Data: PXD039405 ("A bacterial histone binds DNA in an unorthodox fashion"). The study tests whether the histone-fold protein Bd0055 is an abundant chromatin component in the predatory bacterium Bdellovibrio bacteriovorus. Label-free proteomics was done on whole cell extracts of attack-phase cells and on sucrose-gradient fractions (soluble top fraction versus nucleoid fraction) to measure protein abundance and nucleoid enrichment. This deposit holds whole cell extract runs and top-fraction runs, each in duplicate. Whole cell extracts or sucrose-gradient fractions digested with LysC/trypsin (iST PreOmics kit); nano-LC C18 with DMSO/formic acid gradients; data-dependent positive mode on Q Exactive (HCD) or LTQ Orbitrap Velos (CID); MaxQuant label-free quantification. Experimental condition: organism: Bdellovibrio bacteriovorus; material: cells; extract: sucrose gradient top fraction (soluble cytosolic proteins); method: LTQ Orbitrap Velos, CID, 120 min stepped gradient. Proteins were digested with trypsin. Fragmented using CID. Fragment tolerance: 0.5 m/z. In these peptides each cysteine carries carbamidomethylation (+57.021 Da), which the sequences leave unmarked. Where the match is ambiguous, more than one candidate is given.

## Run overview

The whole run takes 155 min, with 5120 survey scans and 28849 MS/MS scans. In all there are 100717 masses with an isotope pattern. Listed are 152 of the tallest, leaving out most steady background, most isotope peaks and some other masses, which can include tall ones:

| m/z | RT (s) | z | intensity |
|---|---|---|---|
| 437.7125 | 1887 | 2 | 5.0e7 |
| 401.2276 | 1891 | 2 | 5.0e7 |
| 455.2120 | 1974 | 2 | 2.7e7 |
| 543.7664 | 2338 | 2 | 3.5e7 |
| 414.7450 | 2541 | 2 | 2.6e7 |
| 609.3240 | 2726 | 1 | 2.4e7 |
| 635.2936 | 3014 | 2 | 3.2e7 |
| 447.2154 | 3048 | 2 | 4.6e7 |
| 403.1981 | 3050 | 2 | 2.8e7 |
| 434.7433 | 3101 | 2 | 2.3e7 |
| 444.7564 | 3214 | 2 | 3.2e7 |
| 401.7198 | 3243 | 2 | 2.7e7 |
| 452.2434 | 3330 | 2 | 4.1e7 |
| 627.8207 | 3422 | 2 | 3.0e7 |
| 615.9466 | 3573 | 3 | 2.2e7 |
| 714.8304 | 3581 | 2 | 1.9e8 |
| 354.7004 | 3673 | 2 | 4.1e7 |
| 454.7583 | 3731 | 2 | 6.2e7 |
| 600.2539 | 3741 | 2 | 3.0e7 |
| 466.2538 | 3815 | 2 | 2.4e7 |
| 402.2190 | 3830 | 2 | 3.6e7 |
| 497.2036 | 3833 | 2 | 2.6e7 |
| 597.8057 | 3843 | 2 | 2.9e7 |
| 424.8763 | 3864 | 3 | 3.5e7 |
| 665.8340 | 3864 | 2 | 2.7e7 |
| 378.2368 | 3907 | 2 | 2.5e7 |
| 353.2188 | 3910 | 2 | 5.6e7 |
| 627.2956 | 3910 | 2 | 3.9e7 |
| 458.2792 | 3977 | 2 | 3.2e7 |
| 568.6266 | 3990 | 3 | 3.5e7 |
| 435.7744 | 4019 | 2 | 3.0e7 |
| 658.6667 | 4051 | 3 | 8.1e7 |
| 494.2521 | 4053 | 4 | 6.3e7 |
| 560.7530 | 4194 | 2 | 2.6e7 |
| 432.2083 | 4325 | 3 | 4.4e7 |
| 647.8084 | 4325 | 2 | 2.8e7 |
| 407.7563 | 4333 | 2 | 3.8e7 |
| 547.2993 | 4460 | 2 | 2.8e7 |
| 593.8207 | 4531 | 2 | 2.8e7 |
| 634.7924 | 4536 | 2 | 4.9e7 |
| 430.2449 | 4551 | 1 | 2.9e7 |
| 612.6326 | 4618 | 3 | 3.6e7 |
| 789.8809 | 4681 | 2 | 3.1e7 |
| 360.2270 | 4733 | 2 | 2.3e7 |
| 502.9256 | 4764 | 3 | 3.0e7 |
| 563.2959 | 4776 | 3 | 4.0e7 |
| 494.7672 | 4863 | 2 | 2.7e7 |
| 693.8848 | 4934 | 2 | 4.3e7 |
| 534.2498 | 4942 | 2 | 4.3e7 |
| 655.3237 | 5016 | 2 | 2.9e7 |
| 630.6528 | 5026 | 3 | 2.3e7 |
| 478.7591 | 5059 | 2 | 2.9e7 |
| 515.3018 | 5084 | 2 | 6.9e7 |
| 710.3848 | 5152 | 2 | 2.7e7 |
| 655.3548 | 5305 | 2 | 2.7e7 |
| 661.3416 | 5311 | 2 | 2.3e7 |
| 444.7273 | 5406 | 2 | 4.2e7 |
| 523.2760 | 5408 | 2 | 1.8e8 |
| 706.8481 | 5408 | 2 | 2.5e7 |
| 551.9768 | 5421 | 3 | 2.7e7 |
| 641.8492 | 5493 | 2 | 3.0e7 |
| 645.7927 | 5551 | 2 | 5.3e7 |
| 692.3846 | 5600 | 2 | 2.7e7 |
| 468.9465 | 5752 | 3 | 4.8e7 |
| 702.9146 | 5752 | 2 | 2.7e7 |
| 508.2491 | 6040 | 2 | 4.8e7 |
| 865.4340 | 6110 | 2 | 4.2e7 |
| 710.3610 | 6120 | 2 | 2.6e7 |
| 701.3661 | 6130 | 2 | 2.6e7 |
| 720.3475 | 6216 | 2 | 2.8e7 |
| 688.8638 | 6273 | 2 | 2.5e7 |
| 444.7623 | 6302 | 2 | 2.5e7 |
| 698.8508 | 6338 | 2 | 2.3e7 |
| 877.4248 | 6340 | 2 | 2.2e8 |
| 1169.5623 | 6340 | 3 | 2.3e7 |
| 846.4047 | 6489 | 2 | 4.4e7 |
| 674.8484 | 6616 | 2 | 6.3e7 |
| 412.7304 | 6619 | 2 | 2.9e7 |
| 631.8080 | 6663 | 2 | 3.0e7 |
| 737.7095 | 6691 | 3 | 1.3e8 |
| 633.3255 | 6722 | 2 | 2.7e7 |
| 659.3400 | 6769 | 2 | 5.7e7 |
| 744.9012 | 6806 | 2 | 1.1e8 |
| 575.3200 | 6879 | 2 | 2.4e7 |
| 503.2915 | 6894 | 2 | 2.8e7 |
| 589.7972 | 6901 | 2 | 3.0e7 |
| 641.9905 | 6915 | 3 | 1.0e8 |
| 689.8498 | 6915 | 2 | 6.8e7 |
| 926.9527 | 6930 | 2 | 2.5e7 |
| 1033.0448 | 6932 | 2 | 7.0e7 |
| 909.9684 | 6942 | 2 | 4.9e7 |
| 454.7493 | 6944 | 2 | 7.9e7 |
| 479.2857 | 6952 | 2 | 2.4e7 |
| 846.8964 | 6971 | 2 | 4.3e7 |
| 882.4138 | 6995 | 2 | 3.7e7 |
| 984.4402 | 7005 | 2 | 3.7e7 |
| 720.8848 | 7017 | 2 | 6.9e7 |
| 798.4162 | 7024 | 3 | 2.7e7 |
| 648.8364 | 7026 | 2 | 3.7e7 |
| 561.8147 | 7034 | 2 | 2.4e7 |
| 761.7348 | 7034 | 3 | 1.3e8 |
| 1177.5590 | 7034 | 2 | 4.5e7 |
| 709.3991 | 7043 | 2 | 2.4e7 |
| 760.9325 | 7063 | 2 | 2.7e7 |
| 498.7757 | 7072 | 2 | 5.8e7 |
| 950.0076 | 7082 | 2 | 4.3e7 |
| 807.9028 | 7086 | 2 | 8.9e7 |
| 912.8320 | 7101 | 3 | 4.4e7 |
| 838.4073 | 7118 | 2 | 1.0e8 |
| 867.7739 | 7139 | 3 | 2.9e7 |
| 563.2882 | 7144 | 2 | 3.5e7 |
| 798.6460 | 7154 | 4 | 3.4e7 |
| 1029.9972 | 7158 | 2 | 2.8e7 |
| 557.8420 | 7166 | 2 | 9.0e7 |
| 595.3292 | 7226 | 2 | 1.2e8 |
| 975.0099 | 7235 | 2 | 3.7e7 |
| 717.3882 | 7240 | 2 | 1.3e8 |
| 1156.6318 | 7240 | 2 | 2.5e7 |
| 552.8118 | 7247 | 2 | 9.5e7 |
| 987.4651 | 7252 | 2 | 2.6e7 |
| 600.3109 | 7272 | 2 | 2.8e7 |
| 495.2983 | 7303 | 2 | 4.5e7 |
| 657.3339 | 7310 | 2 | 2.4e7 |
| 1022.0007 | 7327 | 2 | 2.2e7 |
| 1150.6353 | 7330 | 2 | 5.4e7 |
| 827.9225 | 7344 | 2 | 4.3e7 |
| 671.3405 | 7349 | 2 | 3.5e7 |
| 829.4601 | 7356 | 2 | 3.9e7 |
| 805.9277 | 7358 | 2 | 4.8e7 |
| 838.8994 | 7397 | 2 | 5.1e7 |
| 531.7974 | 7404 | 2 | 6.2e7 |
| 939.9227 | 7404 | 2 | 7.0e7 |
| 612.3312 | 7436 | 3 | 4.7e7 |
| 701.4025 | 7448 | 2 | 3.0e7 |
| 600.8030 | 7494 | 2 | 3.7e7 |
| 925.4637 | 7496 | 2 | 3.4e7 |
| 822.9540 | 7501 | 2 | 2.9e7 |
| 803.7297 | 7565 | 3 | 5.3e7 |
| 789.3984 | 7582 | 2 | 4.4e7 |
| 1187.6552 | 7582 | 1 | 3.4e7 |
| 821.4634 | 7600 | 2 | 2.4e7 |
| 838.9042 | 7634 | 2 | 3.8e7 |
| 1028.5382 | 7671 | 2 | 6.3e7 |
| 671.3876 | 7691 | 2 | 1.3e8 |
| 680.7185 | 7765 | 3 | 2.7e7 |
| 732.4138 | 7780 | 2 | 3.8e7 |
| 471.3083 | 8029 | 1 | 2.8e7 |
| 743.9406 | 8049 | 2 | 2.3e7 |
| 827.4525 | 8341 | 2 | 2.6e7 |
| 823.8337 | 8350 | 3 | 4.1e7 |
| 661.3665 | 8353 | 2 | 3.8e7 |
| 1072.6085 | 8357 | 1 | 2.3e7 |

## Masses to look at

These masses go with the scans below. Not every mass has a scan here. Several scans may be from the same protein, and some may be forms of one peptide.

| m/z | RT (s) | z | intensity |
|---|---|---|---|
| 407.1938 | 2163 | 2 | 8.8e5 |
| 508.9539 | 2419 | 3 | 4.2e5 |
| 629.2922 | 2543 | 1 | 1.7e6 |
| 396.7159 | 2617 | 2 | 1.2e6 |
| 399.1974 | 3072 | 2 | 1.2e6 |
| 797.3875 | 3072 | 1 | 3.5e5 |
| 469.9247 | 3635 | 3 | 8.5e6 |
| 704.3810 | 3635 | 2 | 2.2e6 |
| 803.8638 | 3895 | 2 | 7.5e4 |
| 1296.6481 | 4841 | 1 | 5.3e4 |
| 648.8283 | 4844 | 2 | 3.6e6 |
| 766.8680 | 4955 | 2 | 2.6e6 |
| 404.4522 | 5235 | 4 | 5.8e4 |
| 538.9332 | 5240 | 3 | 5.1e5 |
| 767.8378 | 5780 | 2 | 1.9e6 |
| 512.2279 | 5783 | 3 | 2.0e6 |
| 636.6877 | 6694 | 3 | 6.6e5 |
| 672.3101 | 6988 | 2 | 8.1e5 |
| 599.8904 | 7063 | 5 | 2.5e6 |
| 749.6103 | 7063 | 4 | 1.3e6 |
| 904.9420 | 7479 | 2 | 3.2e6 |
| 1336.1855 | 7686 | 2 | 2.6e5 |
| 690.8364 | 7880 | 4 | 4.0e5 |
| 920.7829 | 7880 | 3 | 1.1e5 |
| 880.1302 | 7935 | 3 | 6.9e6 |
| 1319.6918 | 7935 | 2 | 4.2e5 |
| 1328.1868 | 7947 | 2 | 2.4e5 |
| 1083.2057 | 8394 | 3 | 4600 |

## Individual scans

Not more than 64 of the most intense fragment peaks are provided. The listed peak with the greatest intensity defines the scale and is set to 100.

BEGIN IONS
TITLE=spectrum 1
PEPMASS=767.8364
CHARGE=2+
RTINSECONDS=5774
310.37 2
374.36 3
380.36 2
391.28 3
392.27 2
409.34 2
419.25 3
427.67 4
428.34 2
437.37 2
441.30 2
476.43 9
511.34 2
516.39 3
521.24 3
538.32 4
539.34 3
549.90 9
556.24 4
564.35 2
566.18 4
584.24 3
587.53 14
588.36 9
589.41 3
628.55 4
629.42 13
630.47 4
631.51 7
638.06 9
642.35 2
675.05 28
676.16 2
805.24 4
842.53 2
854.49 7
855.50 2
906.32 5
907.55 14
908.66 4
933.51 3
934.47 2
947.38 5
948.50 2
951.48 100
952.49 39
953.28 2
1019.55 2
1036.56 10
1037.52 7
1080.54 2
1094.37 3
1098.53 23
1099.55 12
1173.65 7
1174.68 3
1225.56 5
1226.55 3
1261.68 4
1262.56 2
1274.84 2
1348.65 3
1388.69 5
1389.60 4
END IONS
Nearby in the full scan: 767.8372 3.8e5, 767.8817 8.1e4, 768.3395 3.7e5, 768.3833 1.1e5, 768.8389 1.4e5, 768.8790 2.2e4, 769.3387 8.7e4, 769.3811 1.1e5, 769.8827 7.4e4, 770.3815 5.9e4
Sequence: GESYFPHEFMYK
Match probability: 99%
Labelled peaks: 310.37 (y2), 409.34 (a4), 419.25 (b4-H2O), 441.30 (y3), 476.43 (y7++), 549.90 (y8++), 556.24 (a5), 566.18 (b5-H2O), 584.24 (b5), 588.36 (y4), 589.41 (y4 13C), 631.51 (y9++), 675.05 (y10++), 854.49 (y6), 855.50 (y6 13C), 933.51 (y7-H2O), 947.38 (b8), 948.50 (b8 13C), 951.48 (y7), 952.49 (y7 13C), 1080.54 (y8-H2O), 1094.37 (b9), 1098.53 (y8), 1099.55 (y8 13C), 1225.56 (b10), 1226.55 (b10 13C), 1261.68 (y9), 1262.56 (y9 13C), 1348.65 (y10), 1388.69 (b11), 1389.60 (b11 13C)

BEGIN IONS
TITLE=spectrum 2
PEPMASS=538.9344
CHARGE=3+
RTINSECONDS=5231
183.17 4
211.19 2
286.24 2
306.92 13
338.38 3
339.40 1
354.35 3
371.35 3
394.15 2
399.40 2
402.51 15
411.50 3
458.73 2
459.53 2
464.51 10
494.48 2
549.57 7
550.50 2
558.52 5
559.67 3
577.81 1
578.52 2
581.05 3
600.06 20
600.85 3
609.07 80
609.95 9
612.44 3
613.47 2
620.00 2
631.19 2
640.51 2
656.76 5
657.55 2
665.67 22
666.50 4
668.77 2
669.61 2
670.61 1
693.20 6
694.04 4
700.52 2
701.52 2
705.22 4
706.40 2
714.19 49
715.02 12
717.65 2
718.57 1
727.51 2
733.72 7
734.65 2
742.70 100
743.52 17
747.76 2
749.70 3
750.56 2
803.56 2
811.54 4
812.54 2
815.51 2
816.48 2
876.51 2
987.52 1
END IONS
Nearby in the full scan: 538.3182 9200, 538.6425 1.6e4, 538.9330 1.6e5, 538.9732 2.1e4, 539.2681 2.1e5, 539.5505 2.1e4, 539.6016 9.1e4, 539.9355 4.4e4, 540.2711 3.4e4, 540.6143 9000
Sequence: MGPITQFIDHHYR
Match probability: 99%
Labelled peaks: 306.92 (y4++), 399.40 (b4), 494.48 (y7++), 558.52 (y8++), 600.06 (y9-H2O++), 609.07 (y9++), 612.44 (y4), 665.67 (y10++), 714.19 (y11++), 727.51 (y5), 742.70 (y12++), 987.52 (y7)

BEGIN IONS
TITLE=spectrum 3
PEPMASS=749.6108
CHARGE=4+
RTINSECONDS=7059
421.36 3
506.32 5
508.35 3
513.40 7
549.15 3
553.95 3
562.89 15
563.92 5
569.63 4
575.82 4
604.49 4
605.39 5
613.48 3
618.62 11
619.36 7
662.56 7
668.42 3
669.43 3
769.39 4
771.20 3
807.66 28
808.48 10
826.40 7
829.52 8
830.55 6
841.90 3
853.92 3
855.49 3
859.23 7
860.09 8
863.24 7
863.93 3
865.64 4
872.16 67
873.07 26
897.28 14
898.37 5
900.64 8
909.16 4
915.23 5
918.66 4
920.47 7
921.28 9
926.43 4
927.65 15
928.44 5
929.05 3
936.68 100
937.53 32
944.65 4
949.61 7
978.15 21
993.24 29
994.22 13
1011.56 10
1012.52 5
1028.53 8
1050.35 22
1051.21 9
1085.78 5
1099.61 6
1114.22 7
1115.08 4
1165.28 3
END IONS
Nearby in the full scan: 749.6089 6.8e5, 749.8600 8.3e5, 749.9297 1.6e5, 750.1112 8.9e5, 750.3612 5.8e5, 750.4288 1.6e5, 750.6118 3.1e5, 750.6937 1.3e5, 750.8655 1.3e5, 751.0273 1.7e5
Sequence: VHAISCTGANLEEDVFNLVAHNHYER
Match probability: 99%
Labelled peaks: 421.36 (b4), 508.35 (b5), 562.89 (b11++), 668.42 (b6), 769.39 (b7), 807.66 (y13++), 826.40 (b8), 855.49 (y6), 872.16 (y14++), 897.28 (b9), 898.37 (b9 13C), 926.43 (y7), 927.65 (y15-H2O++), 936.68 (y15++), 993.24 (y16++), 1011.56 (b10), 1012.52 (b10 13C), 1050.35 (y17++), 1114.22 (y19++)

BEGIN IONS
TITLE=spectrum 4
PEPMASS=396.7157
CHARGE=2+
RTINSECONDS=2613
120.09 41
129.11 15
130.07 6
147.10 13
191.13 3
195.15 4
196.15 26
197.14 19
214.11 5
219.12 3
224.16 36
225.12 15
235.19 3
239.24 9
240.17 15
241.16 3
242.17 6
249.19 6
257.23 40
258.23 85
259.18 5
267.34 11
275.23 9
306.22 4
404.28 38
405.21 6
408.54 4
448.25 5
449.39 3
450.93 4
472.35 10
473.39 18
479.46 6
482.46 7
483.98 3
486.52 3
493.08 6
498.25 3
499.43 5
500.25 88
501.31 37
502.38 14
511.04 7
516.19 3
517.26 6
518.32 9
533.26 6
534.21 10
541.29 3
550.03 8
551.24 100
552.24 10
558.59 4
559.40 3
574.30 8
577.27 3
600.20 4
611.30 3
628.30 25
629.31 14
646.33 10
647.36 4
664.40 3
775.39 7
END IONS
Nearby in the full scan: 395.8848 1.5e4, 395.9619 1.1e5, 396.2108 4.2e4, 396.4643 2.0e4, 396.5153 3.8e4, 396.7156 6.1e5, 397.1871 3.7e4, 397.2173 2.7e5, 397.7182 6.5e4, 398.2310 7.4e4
Sequence: no peptide assigned

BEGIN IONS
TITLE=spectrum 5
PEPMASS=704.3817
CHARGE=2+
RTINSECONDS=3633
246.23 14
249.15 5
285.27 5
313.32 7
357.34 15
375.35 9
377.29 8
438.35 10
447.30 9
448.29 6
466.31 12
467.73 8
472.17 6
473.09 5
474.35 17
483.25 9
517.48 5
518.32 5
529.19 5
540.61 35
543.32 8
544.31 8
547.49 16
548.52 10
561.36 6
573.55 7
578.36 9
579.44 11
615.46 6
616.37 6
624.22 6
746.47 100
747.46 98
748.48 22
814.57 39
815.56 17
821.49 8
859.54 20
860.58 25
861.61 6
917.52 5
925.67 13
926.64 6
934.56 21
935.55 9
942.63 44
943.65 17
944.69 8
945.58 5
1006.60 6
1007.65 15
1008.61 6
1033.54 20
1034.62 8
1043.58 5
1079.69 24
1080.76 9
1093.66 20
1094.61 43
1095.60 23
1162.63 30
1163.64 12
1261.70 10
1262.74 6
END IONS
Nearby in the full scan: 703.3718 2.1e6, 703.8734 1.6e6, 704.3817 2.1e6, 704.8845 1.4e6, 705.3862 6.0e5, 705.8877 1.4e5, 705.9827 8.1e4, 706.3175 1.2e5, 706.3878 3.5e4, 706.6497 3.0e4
Sequence: AEQHQLNIVEVK
Match probability: 99%
Labelled peaks: 246.23 (y2), 357.34 (y3-H2O), 375.35 (y3), 438.35 (a4), 466.31 (b4), 474.35 (y4), 540.61 (y9++), 814.57 (y7), 815.56 (y7 13C), 821.49 (b7), 917.52 (b8-NH3), 925.67 (y8-NH3), 926.64 (y8-NH3 13C), 934.56 (b8), 935.55 (b8 13C), 942.63 (y8), 943.65 (y8 13C), 1033.54 (b9), 1034.62 (b9 13C), 1079.69 (y9), 1080.76 (y9 13C), 1162.63 (b10), 1163.64 (b10 13C), 1261.70 (b11), 1262.74 (b11 13C)

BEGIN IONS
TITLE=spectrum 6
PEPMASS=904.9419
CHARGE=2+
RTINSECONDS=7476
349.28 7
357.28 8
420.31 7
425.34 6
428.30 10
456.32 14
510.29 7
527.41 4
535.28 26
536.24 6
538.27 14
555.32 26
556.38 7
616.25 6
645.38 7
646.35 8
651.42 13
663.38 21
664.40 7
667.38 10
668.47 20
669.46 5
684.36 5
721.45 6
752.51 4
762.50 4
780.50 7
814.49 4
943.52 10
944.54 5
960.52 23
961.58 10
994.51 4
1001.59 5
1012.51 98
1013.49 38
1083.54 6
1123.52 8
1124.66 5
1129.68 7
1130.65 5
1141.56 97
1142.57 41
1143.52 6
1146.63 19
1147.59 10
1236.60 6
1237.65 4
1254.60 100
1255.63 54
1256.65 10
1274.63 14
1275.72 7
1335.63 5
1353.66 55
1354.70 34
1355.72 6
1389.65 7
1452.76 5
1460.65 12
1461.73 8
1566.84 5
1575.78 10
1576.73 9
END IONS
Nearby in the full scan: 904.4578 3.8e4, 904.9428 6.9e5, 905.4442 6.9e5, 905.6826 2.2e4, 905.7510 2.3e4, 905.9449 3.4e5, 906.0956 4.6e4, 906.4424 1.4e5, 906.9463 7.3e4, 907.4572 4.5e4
Sequence: IENVVLEYWQDADSK
Match probability: 99%
Labelled peaks: 349.28 (y3), 357.28 (b3), 420.31 (y4), 425.34 (y7++), 428.30 (a4), 456.32 (b4), 527.41 (a5), 535.28 (y5), 536.24 (y5 13C), 538.27 (b5-NH3), 555.32 (b5), 556.38 (b5 13C), 645.38 (y6-H2O), 646.35 (y6-NH3), 651.42 (b6-NH3), 663.38 (y6), 664.40 (y6 13C), 668.47 (b6), 669.46 (b6 13C), 780.50 (b7-NH3), 943.52 (b8-NH3), 944.54 (b8-NH3 13C), 960.52 (b8), 961.58 (b8 13C), 994.51 (y8-H2O), 1012.51 (y8), 1013.49 (y8 13C), 1123.52 (y9-H2O), 1124.66 (y9-H2O 13C), 1129.68 (b9-NH3), 1130.65 (b9-NH3 13C), 1141.56 (y9), 1142.57 (y9 13C), 1146.63 (b9), 1147.59 (b9 13C), 1236.60 (y10-H2O), 1254.60 (y10), 1255.63 (y10 13C), 1274.63 (b10), 1275.72 (b10 13C), 1335.63 (y11-H2O), 1353.66 (y11), 1354.70 (y11 13C), 1389.65 (b11), 1452.76 (y12), 1460.65 (b12), 1461.73 (b12 13C), 1566.84 (y13), 1575.78 (b13), 1576.73 (b13 13C)

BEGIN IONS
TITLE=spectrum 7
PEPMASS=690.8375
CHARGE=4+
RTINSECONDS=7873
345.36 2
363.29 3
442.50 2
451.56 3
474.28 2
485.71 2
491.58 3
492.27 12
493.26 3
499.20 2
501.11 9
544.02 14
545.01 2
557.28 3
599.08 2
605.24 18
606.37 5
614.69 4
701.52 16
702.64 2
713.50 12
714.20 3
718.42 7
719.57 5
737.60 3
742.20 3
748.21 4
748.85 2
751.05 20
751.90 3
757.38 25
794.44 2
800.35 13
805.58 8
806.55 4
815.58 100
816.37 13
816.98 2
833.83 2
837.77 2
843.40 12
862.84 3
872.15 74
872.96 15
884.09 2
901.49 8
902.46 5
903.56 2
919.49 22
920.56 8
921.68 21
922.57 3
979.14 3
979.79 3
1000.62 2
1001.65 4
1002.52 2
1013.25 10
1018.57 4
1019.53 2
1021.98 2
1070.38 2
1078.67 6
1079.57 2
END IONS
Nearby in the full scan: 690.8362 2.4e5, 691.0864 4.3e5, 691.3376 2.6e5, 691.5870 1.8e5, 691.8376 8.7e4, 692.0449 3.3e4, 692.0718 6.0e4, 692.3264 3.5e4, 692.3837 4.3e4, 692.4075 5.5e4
Sequence: RGDGDVHFICDEVELVNSLIEESK
Match probability: 99%
Labelled peaks: 363.29 (y3), 474.28 (y4-H2O), 492.27 (y4), 493.26 (y4 13C), 501.11 (b5 or b13+++), 544.02 (b14+++), 605.24 (y5), 606.37 (y5 13C), 701.52 (b12++), 718.42 (y6), 751.05 (b13++), 757.38 (b20+++), 800.35 (b21+++), 805.58 (y7), 806.55 (y7 13C), 815.58 (b14++), 843.40 (b22+++), 872.15 (b15++), 901.49 (y8-H2O), 919.49 (y8), 920.56 (y8 13C), 921.68 (b16++), 1018.57 (y9), 1019.53 (y9 13C), 1021.98 (b18++), 1078.67 (b19++)

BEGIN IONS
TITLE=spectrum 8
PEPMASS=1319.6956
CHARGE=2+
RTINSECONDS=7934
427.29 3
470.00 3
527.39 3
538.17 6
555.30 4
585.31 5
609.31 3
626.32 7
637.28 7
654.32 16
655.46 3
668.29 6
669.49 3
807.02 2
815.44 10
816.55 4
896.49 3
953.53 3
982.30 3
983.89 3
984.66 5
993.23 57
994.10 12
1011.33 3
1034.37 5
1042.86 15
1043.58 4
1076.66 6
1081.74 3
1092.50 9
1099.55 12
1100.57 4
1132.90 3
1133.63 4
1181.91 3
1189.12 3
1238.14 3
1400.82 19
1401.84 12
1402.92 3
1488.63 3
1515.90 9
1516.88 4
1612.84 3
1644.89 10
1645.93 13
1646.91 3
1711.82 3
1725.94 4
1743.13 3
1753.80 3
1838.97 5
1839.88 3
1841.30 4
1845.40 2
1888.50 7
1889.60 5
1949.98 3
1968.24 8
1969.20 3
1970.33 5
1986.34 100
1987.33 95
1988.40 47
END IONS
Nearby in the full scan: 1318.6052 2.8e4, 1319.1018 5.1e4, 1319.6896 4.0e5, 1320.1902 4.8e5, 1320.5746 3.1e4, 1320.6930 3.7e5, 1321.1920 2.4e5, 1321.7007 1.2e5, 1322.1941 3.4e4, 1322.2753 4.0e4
Sequence: NLPMVVPGWEDSTLGNIFTGHIIK
Match probability: 90%
Labelled peaks: 527.39 (a5), 538.17 (b5-NH3), 555.30 (b5), 626.32 (a6), 637.28 (b6-NH3), 654.32 (b6), 655.46 (b6 13C), 668.29 (y6), 669.49 (y6 13C), 815.44 (y7), 816.55 (y7 13C), 993.23 (y18++), 1042.86 (y19++ or y9), 1092.50 (y20++), 1099.55 (y10), 1100.57 (y10 13C), 1400.82 (y13), 1401.84 (y13 13C), 1515.90 (y14), 1516.88 (y14 13C), 1644.89 (y15)

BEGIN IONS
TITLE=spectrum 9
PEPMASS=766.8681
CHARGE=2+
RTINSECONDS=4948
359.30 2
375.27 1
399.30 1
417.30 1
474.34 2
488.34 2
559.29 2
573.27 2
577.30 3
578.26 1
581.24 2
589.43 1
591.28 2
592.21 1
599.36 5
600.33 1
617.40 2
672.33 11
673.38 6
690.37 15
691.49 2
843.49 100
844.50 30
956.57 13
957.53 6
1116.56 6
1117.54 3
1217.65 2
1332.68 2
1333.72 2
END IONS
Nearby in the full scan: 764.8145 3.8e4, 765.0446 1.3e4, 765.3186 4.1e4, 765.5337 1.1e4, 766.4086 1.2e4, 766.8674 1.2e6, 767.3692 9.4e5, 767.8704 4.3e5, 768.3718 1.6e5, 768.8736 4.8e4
Sequence: VTDTCIPEEEAIR
Match probability: 99%
Labelled peaks: 359.30 (y3), 399.30 (b4-H2O), 417.30 (b4), 488.34 (y4), 559.29 (b5-H2O), 577.30 (b5), 578.26 (b5 13C), 599.36 (y5-H2O), 617.40 (y5), 672.33 (b6-H2O), 690.37 (b6), 691.49 (b6 13C), 843.49 (y7), 844.50 (y7 13C), 956.57 (y8), 957.53 (y8 13C), 1116.56 (y9), 1117.54 (y9 13C), 1332.68 (y11), 1333.72 (y11 13C)

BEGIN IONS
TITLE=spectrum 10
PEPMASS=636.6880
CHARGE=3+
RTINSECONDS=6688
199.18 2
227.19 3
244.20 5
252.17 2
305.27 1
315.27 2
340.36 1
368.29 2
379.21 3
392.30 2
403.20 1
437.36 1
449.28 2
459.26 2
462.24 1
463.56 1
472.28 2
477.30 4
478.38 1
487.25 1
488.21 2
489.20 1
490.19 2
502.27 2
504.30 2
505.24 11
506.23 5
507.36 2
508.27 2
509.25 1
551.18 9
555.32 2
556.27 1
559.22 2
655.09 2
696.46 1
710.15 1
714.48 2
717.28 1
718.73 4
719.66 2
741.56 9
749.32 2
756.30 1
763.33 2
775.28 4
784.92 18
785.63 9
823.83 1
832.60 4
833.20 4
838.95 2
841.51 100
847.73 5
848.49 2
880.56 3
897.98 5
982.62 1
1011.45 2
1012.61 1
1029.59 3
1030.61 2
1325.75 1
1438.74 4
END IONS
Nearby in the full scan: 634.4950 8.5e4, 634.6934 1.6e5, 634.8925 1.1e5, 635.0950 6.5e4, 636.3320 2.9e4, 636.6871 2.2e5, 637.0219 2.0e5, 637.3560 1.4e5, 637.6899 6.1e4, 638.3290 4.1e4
Sequence: ILLSGKLEQYYQIDPK
Match probability: 99%
Labelled peaks: 199.18 (a2), 244.20 (y2), 655.09 (b11++), 741.56 (y12++), 763.33 (y6), 784.92 (y13++), 832.60 (y14-H2O++), 841.51 (y14++), 897.98 (y15++)

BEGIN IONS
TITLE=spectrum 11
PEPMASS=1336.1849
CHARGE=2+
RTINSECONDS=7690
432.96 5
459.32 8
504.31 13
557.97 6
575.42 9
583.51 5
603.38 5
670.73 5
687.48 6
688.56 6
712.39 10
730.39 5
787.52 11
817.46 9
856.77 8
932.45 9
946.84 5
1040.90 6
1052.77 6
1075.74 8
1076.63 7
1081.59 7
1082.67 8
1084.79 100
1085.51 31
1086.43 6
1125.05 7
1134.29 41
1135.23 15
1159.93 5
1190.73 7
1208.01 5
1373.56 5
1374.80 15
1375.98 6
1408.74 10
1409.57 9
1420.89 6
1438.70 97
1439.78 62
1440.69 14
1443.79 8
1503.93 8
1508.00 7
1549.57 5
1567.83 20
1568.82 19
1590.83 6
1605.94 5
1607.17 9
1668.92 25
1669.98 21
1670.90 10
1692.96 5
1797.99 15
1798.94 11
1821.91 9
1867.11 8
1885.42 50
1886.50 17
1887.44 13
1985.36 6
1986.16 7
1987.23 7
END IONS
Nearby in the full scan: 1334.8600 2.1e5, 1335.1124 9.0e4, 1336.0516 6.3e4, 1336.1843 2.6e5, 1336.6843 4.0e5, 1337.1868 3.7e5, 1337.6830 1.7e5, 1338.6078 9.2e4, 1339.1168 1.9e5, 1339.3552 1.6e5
Sequence: GYAIVPSVSETEPIM[+15.9949]TYELTLSVR
Match probability: 99%
Labelled peaks: 504.31 (b5), 575.42 (y5), 583.51 (b6-H2O), 787.52 (b8), 817.46 (y7), 1075.74 (y19-H2O++), 1081.59 (y9), 1084.79 (y19++), 1134.29 (y20++), 1190.73 (y21++), 1420.89 (y12-H2O), 1438.70 (y12), 1439.78 (y12 13C), 1443.79 (b14), 1567.83 (y13), 1568.82 (y13 13C), 1590.83 (b15), 1668.92 (y14), 1669.98 (y14 13C), 1797.99 (y15), 1798.94 (y15 13C), 1867.11 (y16-H2O)

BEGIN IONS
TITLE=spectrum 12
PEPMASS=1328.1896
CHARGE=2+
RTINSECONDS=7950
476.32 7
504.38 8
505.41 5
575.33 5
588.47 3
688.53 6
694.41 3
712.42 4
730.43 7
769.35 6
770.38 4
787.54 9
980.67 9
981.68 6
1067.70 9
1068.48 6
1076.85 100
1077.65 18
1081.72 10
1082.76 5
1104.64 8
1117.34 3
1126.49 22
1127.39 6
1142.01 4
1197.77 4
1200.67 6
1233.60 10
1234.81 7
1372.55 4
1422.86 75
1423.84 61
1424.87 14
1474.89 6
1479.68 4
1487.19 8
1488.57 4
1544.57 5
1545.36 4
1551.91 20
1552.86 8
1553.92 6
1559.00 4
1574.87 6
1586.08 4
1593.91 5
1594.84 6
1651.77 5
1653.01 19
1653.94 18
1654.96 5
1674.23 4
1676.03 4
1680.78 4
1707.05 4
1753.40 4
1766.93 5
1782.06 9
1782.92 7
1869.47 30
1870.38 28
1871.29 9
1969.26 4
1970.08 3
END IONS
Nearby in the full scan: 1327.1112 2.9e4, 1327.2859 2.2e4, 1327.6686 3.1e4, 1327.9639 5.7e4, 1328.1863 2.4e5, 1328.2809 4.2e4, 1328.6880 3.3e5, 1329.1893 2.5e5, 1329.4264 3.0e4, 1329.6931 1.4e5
Relative to scan 11, this peptide measures about 15.99 Da lighter. The peaks in common include scan 11's b5, b8, y5 and y9. Shifted by that mass: that scan's b15 to 1574.87, y12 to 1422.86, y13 to 1551.91, y14 to 1653.01, y15 to 1782.06.
Sequence: GYAIVPSVSETEPIMTYELTLSVR
Match probability: 90%
Labelled peaks: 476.32 (a5), 504.38 (b5), 575.33 (y5), 787.54 (b8), 980.67 (y8), 981.68 (y8 13C), 1067.70 (y19-H2O++), 1076.85 (y19++), 1081.72 (y9), 1082.76 (y9 13C), 1104.64 (b11), 1126.49 (y20++), 1233.60 (b12), 1422.86 (y12), 1423.84 (y12 13C), 1551.91 (y13), 1552.86 (y13 13C), 1574.87 (b15), 1653.01 (y14), 1653.94 (y14 13C), 1676.03 (b16), 1782.06 (y15), 1782.92 (y15 13C)

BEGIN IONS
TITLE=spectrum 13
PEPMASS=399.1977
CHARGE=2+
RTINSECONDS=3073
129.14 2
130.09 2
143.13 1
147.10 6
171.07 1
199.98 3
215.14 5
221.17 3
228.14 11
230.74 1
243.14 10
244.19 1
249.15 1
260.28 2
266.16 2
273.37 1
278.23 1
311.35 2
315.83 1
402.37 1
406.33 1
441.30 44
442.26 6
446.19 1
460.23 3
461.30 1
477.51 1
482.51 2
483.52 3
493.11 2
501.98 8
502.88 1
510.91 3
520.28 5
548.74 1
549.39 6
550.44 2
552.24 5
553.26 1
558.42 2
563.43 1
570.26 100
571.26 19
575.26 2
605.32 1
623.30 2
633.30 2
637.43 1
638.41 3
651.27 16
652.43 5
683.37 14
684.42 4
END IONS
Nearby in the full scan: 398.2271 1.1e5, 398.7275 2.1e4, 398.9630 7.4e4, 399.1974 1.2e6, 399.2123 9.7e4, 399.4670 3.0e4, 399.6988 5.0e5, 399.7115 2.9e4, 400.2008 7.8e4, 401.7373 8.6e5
Sequence: GGIEYMK
Match probability: 99%
Labelled peaks: 130.09 (y1-NH3), 147.10 (y1), 228.14 (b3), 441.30 (y3), 442.26 (y3 13C), 520.28 (b5), 552.24 (y4-H2O), 570.26 (y4), 571.26 (y4 13C), 623.30 (a6), 651.27 (b6), 652.43 (b6 13C), 683.37 (y5), 684.42 (y5 13C)

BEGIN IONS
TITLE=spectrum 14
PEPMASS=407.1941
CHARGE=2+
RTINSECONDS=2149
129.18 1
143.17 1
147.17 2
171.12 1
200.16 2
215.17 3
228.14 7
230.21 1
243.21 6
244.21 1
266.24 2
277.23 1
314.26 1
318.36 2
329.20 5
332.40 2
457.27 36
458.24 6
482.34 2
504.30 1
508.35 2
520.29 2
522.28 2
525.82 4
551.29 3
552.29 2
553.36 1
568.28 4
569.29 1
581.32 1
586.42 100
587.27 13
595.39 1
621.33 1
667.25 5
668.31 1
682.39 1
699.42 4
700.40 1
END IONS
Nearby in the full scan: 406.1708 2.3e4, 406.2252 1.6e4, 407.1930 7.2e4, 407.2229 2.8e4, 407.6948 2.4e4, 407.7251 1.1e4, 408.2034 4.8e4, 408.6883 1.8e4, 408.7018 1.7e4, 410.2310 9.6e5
Relative to scan 13, the neutral mass is about 15.99 Da heavier. The peaks in common include that scan's b3 and y1. Shifted by that mass: scan 13's b6 to 667.25, y3 to 457.27, y4 to 586.42, y5 to 699.42.
Sequence: GGIEYM[+15.9949]K
Match probability: 99%
Labelled peaks: 147.17 (y1), 228.14 (b3), 329.20 (a4), 457.27 (y3), 458.24 (y3 13C), 568.28 (y4-H2O), 586.42 (y4), 587.27 (y4 13C), 667.25 (b6), 668.31 (b6 13C), 699.42 (y5), 700.40 (y5 13C)

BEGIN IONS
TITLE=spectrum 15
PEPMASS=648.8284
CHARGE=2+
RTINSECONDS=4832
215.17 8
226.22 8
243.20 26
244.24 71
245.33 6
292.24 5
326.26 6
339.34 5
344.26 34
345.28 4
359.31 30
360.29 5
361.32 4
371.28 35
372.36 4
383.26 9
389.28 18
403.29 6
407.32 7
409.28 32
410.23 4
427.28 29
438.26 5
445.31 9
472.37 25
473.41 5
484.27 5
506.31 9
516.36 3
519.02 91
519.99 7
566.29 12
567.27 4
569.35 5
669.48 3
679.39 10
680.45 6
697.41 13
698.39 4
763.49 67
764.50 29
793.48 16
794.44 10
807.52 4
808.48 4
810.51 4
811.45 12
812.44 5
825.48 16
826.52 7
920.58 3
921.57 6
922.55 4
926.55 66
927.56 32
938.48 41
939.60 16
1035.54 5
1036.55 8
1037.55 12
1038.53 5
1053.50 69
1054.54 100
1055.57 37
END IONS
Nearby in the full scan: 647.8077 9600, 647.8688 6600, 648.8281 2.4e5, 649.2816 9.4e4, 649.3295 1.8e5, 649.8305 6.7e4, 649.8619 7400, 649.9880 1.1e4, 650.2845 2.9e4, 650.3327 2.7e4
Sequence: LEQYYQIDPK
Match probability: 99%
Labelled peaks: 215.17 (a2), 243.20 (b2), 244.24 (y2), 359.31 (y3), 360.29 (y3 13C), 371.28 (b3), 372.36 (b3 13C), 472.37 (y4), 473.41 (y4 13C), 506.31 (a4), 516.36 (b4-H2O), 669.48 (a5), 679.39 (b5-H2O), 697.41 (b5), 698.39 (b5 13C), 763.49 (y6), 764.50 (y6 13C), 807.52 (b6-H2O), 808.48 (b6-NH3), 825.48 (b6), 826.52 (b6 13C), 920.58 (b7-H2O), 921.57 (b7-NH3), 922.55 (b7-NH3 13C), 926.55 (y7), 927.56 (y7 13C), 938.48 (b7), 939.60 (b7 13C), 1035.54 (b8-H2O), 1037.55 (y8-NH3), 1038.53 (y8-NH3 13C), 1053.50 (b8), 1054.54 (y8), 1055.57 (y8 13C)

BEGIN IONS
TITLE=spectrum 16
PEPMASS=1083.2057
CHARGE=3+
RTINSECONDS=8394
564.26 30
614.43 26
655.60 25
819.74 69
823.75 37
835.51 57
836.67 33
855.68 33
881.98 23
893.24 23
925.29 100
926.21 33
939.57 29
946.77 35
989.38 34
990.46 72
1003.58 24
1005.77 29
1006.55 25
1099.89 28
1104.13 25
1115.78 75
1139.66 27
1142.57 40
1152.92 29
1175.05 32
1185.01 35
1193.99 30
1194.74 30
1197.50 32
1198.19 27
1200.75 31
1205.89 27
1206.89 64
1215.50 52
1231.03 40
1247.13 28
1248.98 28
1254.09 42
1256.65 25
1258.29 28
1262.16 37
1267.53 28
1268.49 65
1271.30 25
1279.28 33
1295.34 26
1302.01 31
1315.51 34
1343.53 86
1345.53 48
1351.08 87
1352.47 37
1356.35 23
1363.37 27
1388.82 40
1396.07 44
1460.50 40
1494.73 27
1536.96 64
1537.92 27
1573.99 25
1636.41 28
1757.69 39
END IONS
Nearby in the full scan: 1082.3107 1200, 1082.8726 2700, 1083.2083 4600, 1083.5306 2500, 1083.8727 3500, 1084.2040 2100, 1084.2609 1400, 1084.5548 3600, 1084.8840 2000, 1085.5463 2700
Sequence: none found

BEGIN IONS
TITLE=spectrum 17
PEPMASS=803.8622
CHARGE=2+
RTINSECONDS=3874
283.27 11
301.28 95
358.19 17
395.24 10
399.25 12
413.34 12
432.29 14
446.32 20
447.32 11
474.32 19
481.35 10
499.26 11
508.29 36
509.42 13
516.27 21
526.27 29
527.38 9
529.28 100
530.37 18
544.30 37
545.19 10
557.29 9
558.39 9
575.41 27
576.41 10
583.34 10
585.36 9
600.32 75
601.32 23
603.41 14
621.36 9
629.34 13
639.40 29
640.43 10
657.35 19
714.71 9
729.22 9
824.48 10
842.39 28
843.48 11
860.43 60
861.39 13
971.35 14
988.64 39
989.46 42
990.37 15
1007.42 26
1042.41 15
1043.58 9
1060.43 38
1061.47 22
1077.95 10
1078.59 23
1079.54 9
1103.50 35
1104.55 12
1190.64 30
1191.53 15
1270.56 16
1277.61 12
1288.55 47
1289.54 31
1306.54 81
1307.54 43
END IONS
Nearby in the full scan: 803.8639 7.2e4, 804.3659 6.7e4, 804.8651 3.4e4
Sequence: GGTGGSSDQIM[+15.9949]APMPGK
Match probability: 55%
Competing matches: GGASGSSDQIM[+15.9949]APMPGK (45%)
More than one sequence is compatible with the scan.
Labelled peaks, assuming the first: 283.27 (y3-H2O), 301.28 (y3), 399.25 (b6-H2O), 432.29 (y4), 529.28 (y5), 530.37 (y5 13C), 583.34 (y6-NH3), 600.32 (y6), 601.32 (y6 13C), 639.40 (y12++), 842.39 (b10-H2O), 843.48 (b10-H2O 13C), 860.43 (y8), 861.39 (y8 13C), 988.64 (y9), 989.46 (b11-H2O), 1007.42 (b11), 1060.43 (b12-H2O), 1078.59 (b12), 1079.54 (b12 13C), 1103.50 (y10), 1104.55 (y10 13C), 1190.64 (y11), 1191.53 (y11 13C), 1277.61 (y12), 1288.55 (b14-H2O), 1289.54 (b14-H2O 13C), 1306.54 (b14), 1307.54 (b14 13C)

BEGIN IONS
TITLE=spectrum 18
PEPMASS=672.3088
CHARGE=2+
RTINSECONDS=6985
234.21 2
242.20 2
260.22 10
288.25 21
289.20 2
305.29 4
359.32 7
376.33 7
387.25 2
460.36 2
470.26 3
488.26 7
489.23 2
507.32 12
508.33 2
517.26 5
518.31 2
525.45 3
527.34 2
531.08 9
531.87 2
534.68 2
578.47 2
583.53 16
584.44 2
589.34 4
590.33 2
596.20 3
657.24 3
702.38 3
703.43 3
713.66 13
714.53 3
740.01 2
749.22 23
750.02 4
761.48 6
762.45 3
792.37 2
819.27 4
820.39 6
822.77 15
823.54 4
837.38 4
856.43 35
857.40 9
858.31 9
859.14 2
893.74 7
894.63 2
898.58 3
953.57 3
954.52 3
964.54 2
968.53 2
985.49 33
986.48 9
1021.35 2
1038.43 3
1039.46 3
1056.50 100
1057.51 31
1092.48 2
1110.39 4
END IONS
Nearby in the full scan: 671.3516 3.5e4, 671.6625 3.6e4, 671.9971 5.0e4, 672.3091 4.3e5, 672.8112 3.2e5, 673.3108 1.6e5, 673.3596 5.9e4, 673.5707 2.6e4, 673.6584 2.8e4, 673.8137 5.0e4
Sequence: TWAEWYMAASK
Match probability: 99%
Labelled peaks: 234.21 (y2), 260.22 (a2), 288.25 (b2 or y3-NH3), 305.29 (y3), 376.33 (y4), 460.36 (a4), 470.26 (b4-H2O), 488.26 (b4), 507.32 (y5), 508.33 (y5 13C), 837.38 (b6), 856.43 (y7), 857.40 (y7 13C), 985.49 (y8), 986.48 (y8 13C), 1038.43 (y9-H2O), 1056.50 (y9), 1057.51 (y9 13C), 1092.48 (b9-H2O)

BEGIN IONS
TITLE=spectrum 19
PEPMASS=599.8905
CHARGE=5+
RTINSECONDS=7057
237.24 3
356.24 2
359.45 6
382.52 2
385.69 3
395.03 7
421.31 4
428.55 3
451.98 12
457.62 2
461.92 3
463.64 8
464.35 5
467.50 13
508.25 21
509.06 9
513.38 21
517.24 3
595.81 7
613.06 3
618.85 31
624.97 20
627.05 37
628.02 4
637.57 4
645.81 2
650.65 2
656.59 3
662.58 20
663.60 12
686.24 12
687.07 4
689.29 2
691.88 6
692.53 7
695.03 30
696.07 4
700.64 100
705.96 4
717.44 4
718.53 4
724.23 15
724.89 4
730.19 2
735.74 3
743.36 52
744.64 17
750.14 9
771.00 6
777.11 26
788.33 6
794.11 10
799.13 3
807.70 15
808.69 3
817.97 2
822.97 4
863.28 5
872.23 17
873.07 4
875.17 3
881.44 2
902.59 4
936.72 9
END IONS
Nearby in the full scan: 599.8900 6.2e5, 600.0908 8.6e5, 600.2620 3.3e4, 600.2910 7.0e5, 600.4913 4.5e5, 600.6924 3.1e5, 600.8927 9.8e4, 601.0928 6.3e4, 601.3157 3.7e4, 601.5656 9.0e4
Same neutral mass as scan 3, in a different charge state and at about the same time. The peaks in common include that scan's b4, b5, y13++ and y15++.
Sequence: VHAISCTGANLEEDVFNLVAHNHYER
Match probability: 99%
Labelled peaks: 237.24 (b2), 421.31 (b4), 508.25 (b5), 509.06 (b5 13C), 513.38 (y8++), 624.97 (y15+++), 627.05 (y10++), 662.58 (y16+++), 700.64 (y17+++ or y11++), 724.23 (y18+++), 743.36 (y19+++), 750.14 (y12++), 777.11 (y20+++), 807.70 (y13++), 872.23 (y14++ or b16++), 936.72 (y15++)

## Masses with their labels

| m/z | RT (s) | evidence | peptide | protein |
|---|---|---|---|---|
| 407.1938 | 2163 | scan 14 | GGIEYM[+15.9949]K | dys |
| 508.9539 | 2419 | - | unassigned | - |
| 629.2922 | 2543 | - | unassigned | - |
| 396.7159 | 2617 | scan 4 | unassigned | - |
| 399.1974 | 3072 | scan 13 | GGIEYMK | dys |
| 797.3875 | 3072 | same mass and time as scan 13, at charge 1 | GGIEYMK | dys |
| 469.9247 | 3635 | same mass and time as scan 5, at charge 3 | AEQHQLNIVEVK | Uncharacterized protein (Q6MHP1) |
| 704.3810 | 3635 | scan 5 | AEQHQLNIVEVK | Uncharacterized protein (Q6MHP1) |
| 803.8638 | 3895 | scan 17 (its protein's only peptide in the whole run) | GGTGGSSDQIM[+15.9949]APMPGK (uncertain) | Probable acyl-CoA carboxylase alpha chain protein (Q6MHG8), if the peptide is right (rests on one peptide) |
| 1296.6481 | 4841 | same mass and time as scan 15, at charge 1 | LEQYYQIDPK | dys |
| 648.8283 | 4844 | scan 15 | LEQYYQIDPK | dys |
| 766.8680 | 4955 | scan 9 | VTDTCIPEEEAIR | dys |
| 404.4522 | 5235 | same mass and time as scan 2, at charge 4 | MGPITQFIDHHYR | dys |
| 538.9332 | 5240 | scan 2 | MGPITQFIDHHYR | dys |
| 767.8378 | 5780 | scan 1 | GESYFPHEFMYK | dys |
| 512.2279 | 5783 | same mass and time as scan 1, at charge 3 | GESYFPHEFMYK | dys |
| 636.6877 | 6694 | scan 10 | ILLSGKLEQYYQIDPK | dys |
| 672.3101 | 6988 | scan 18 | TWAEWYMAASK | dys |
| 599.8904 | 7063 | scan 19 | VHAISCTGANLEEDVFNLVAHNHYER | dys |
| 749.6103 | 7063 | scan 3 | VHAISCTGANLEEDVFNLVAHNHYER | dys |
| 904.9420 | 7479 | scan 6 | IENVVLEYWQDADSK | dys |
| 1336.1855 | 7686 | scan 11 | GYAIVPSVSETEPIM[+15.9949]TYELTLSVR | DUF4442 domain-containing protein (Q6ML61) |
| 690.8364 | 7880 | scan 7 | RGDGDVHFICDEVELVNSLIEESK | DUF4442 domain-containing protein (Q6ML61) |
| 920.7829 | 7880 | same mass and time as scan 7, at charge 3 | RGDGDVHFICDEVELVNSLIEESK | DUF4442 domain-containing protein (Q6ML61) |
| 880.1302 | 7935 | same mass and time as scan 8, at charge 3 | NLPMVVPGWEDSTLGNIFTGHIIK | dys |
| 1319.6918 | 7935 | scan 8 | NLPMVVPGWEDSTLGNIFTGHIIK | dys |
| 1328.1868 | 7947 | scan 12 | GYAIVPSVSETEPIMTYELTLSVR | DUF4442 domain-containing protein (Q6ML61) |
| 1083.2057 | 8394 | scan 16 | unassigned | - |

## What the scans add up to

- Scans 1, 2, 3, 6, 8, 9, 10, 13, 14, 15, 18 and 19: 10 peptides of Dys protein (dys, Q6MKN9). These scans cover residues 1-13, 63-88, 111-123, 125-167, 178-201 and 212-229 of its 323 residues.
- Scans 7, 11 and 12: 2 peptides of DUF4442 domain-containing protein (Bd2157, Q6ML61). These scans cover residues 120-143 and 155-178 of its 184 residues.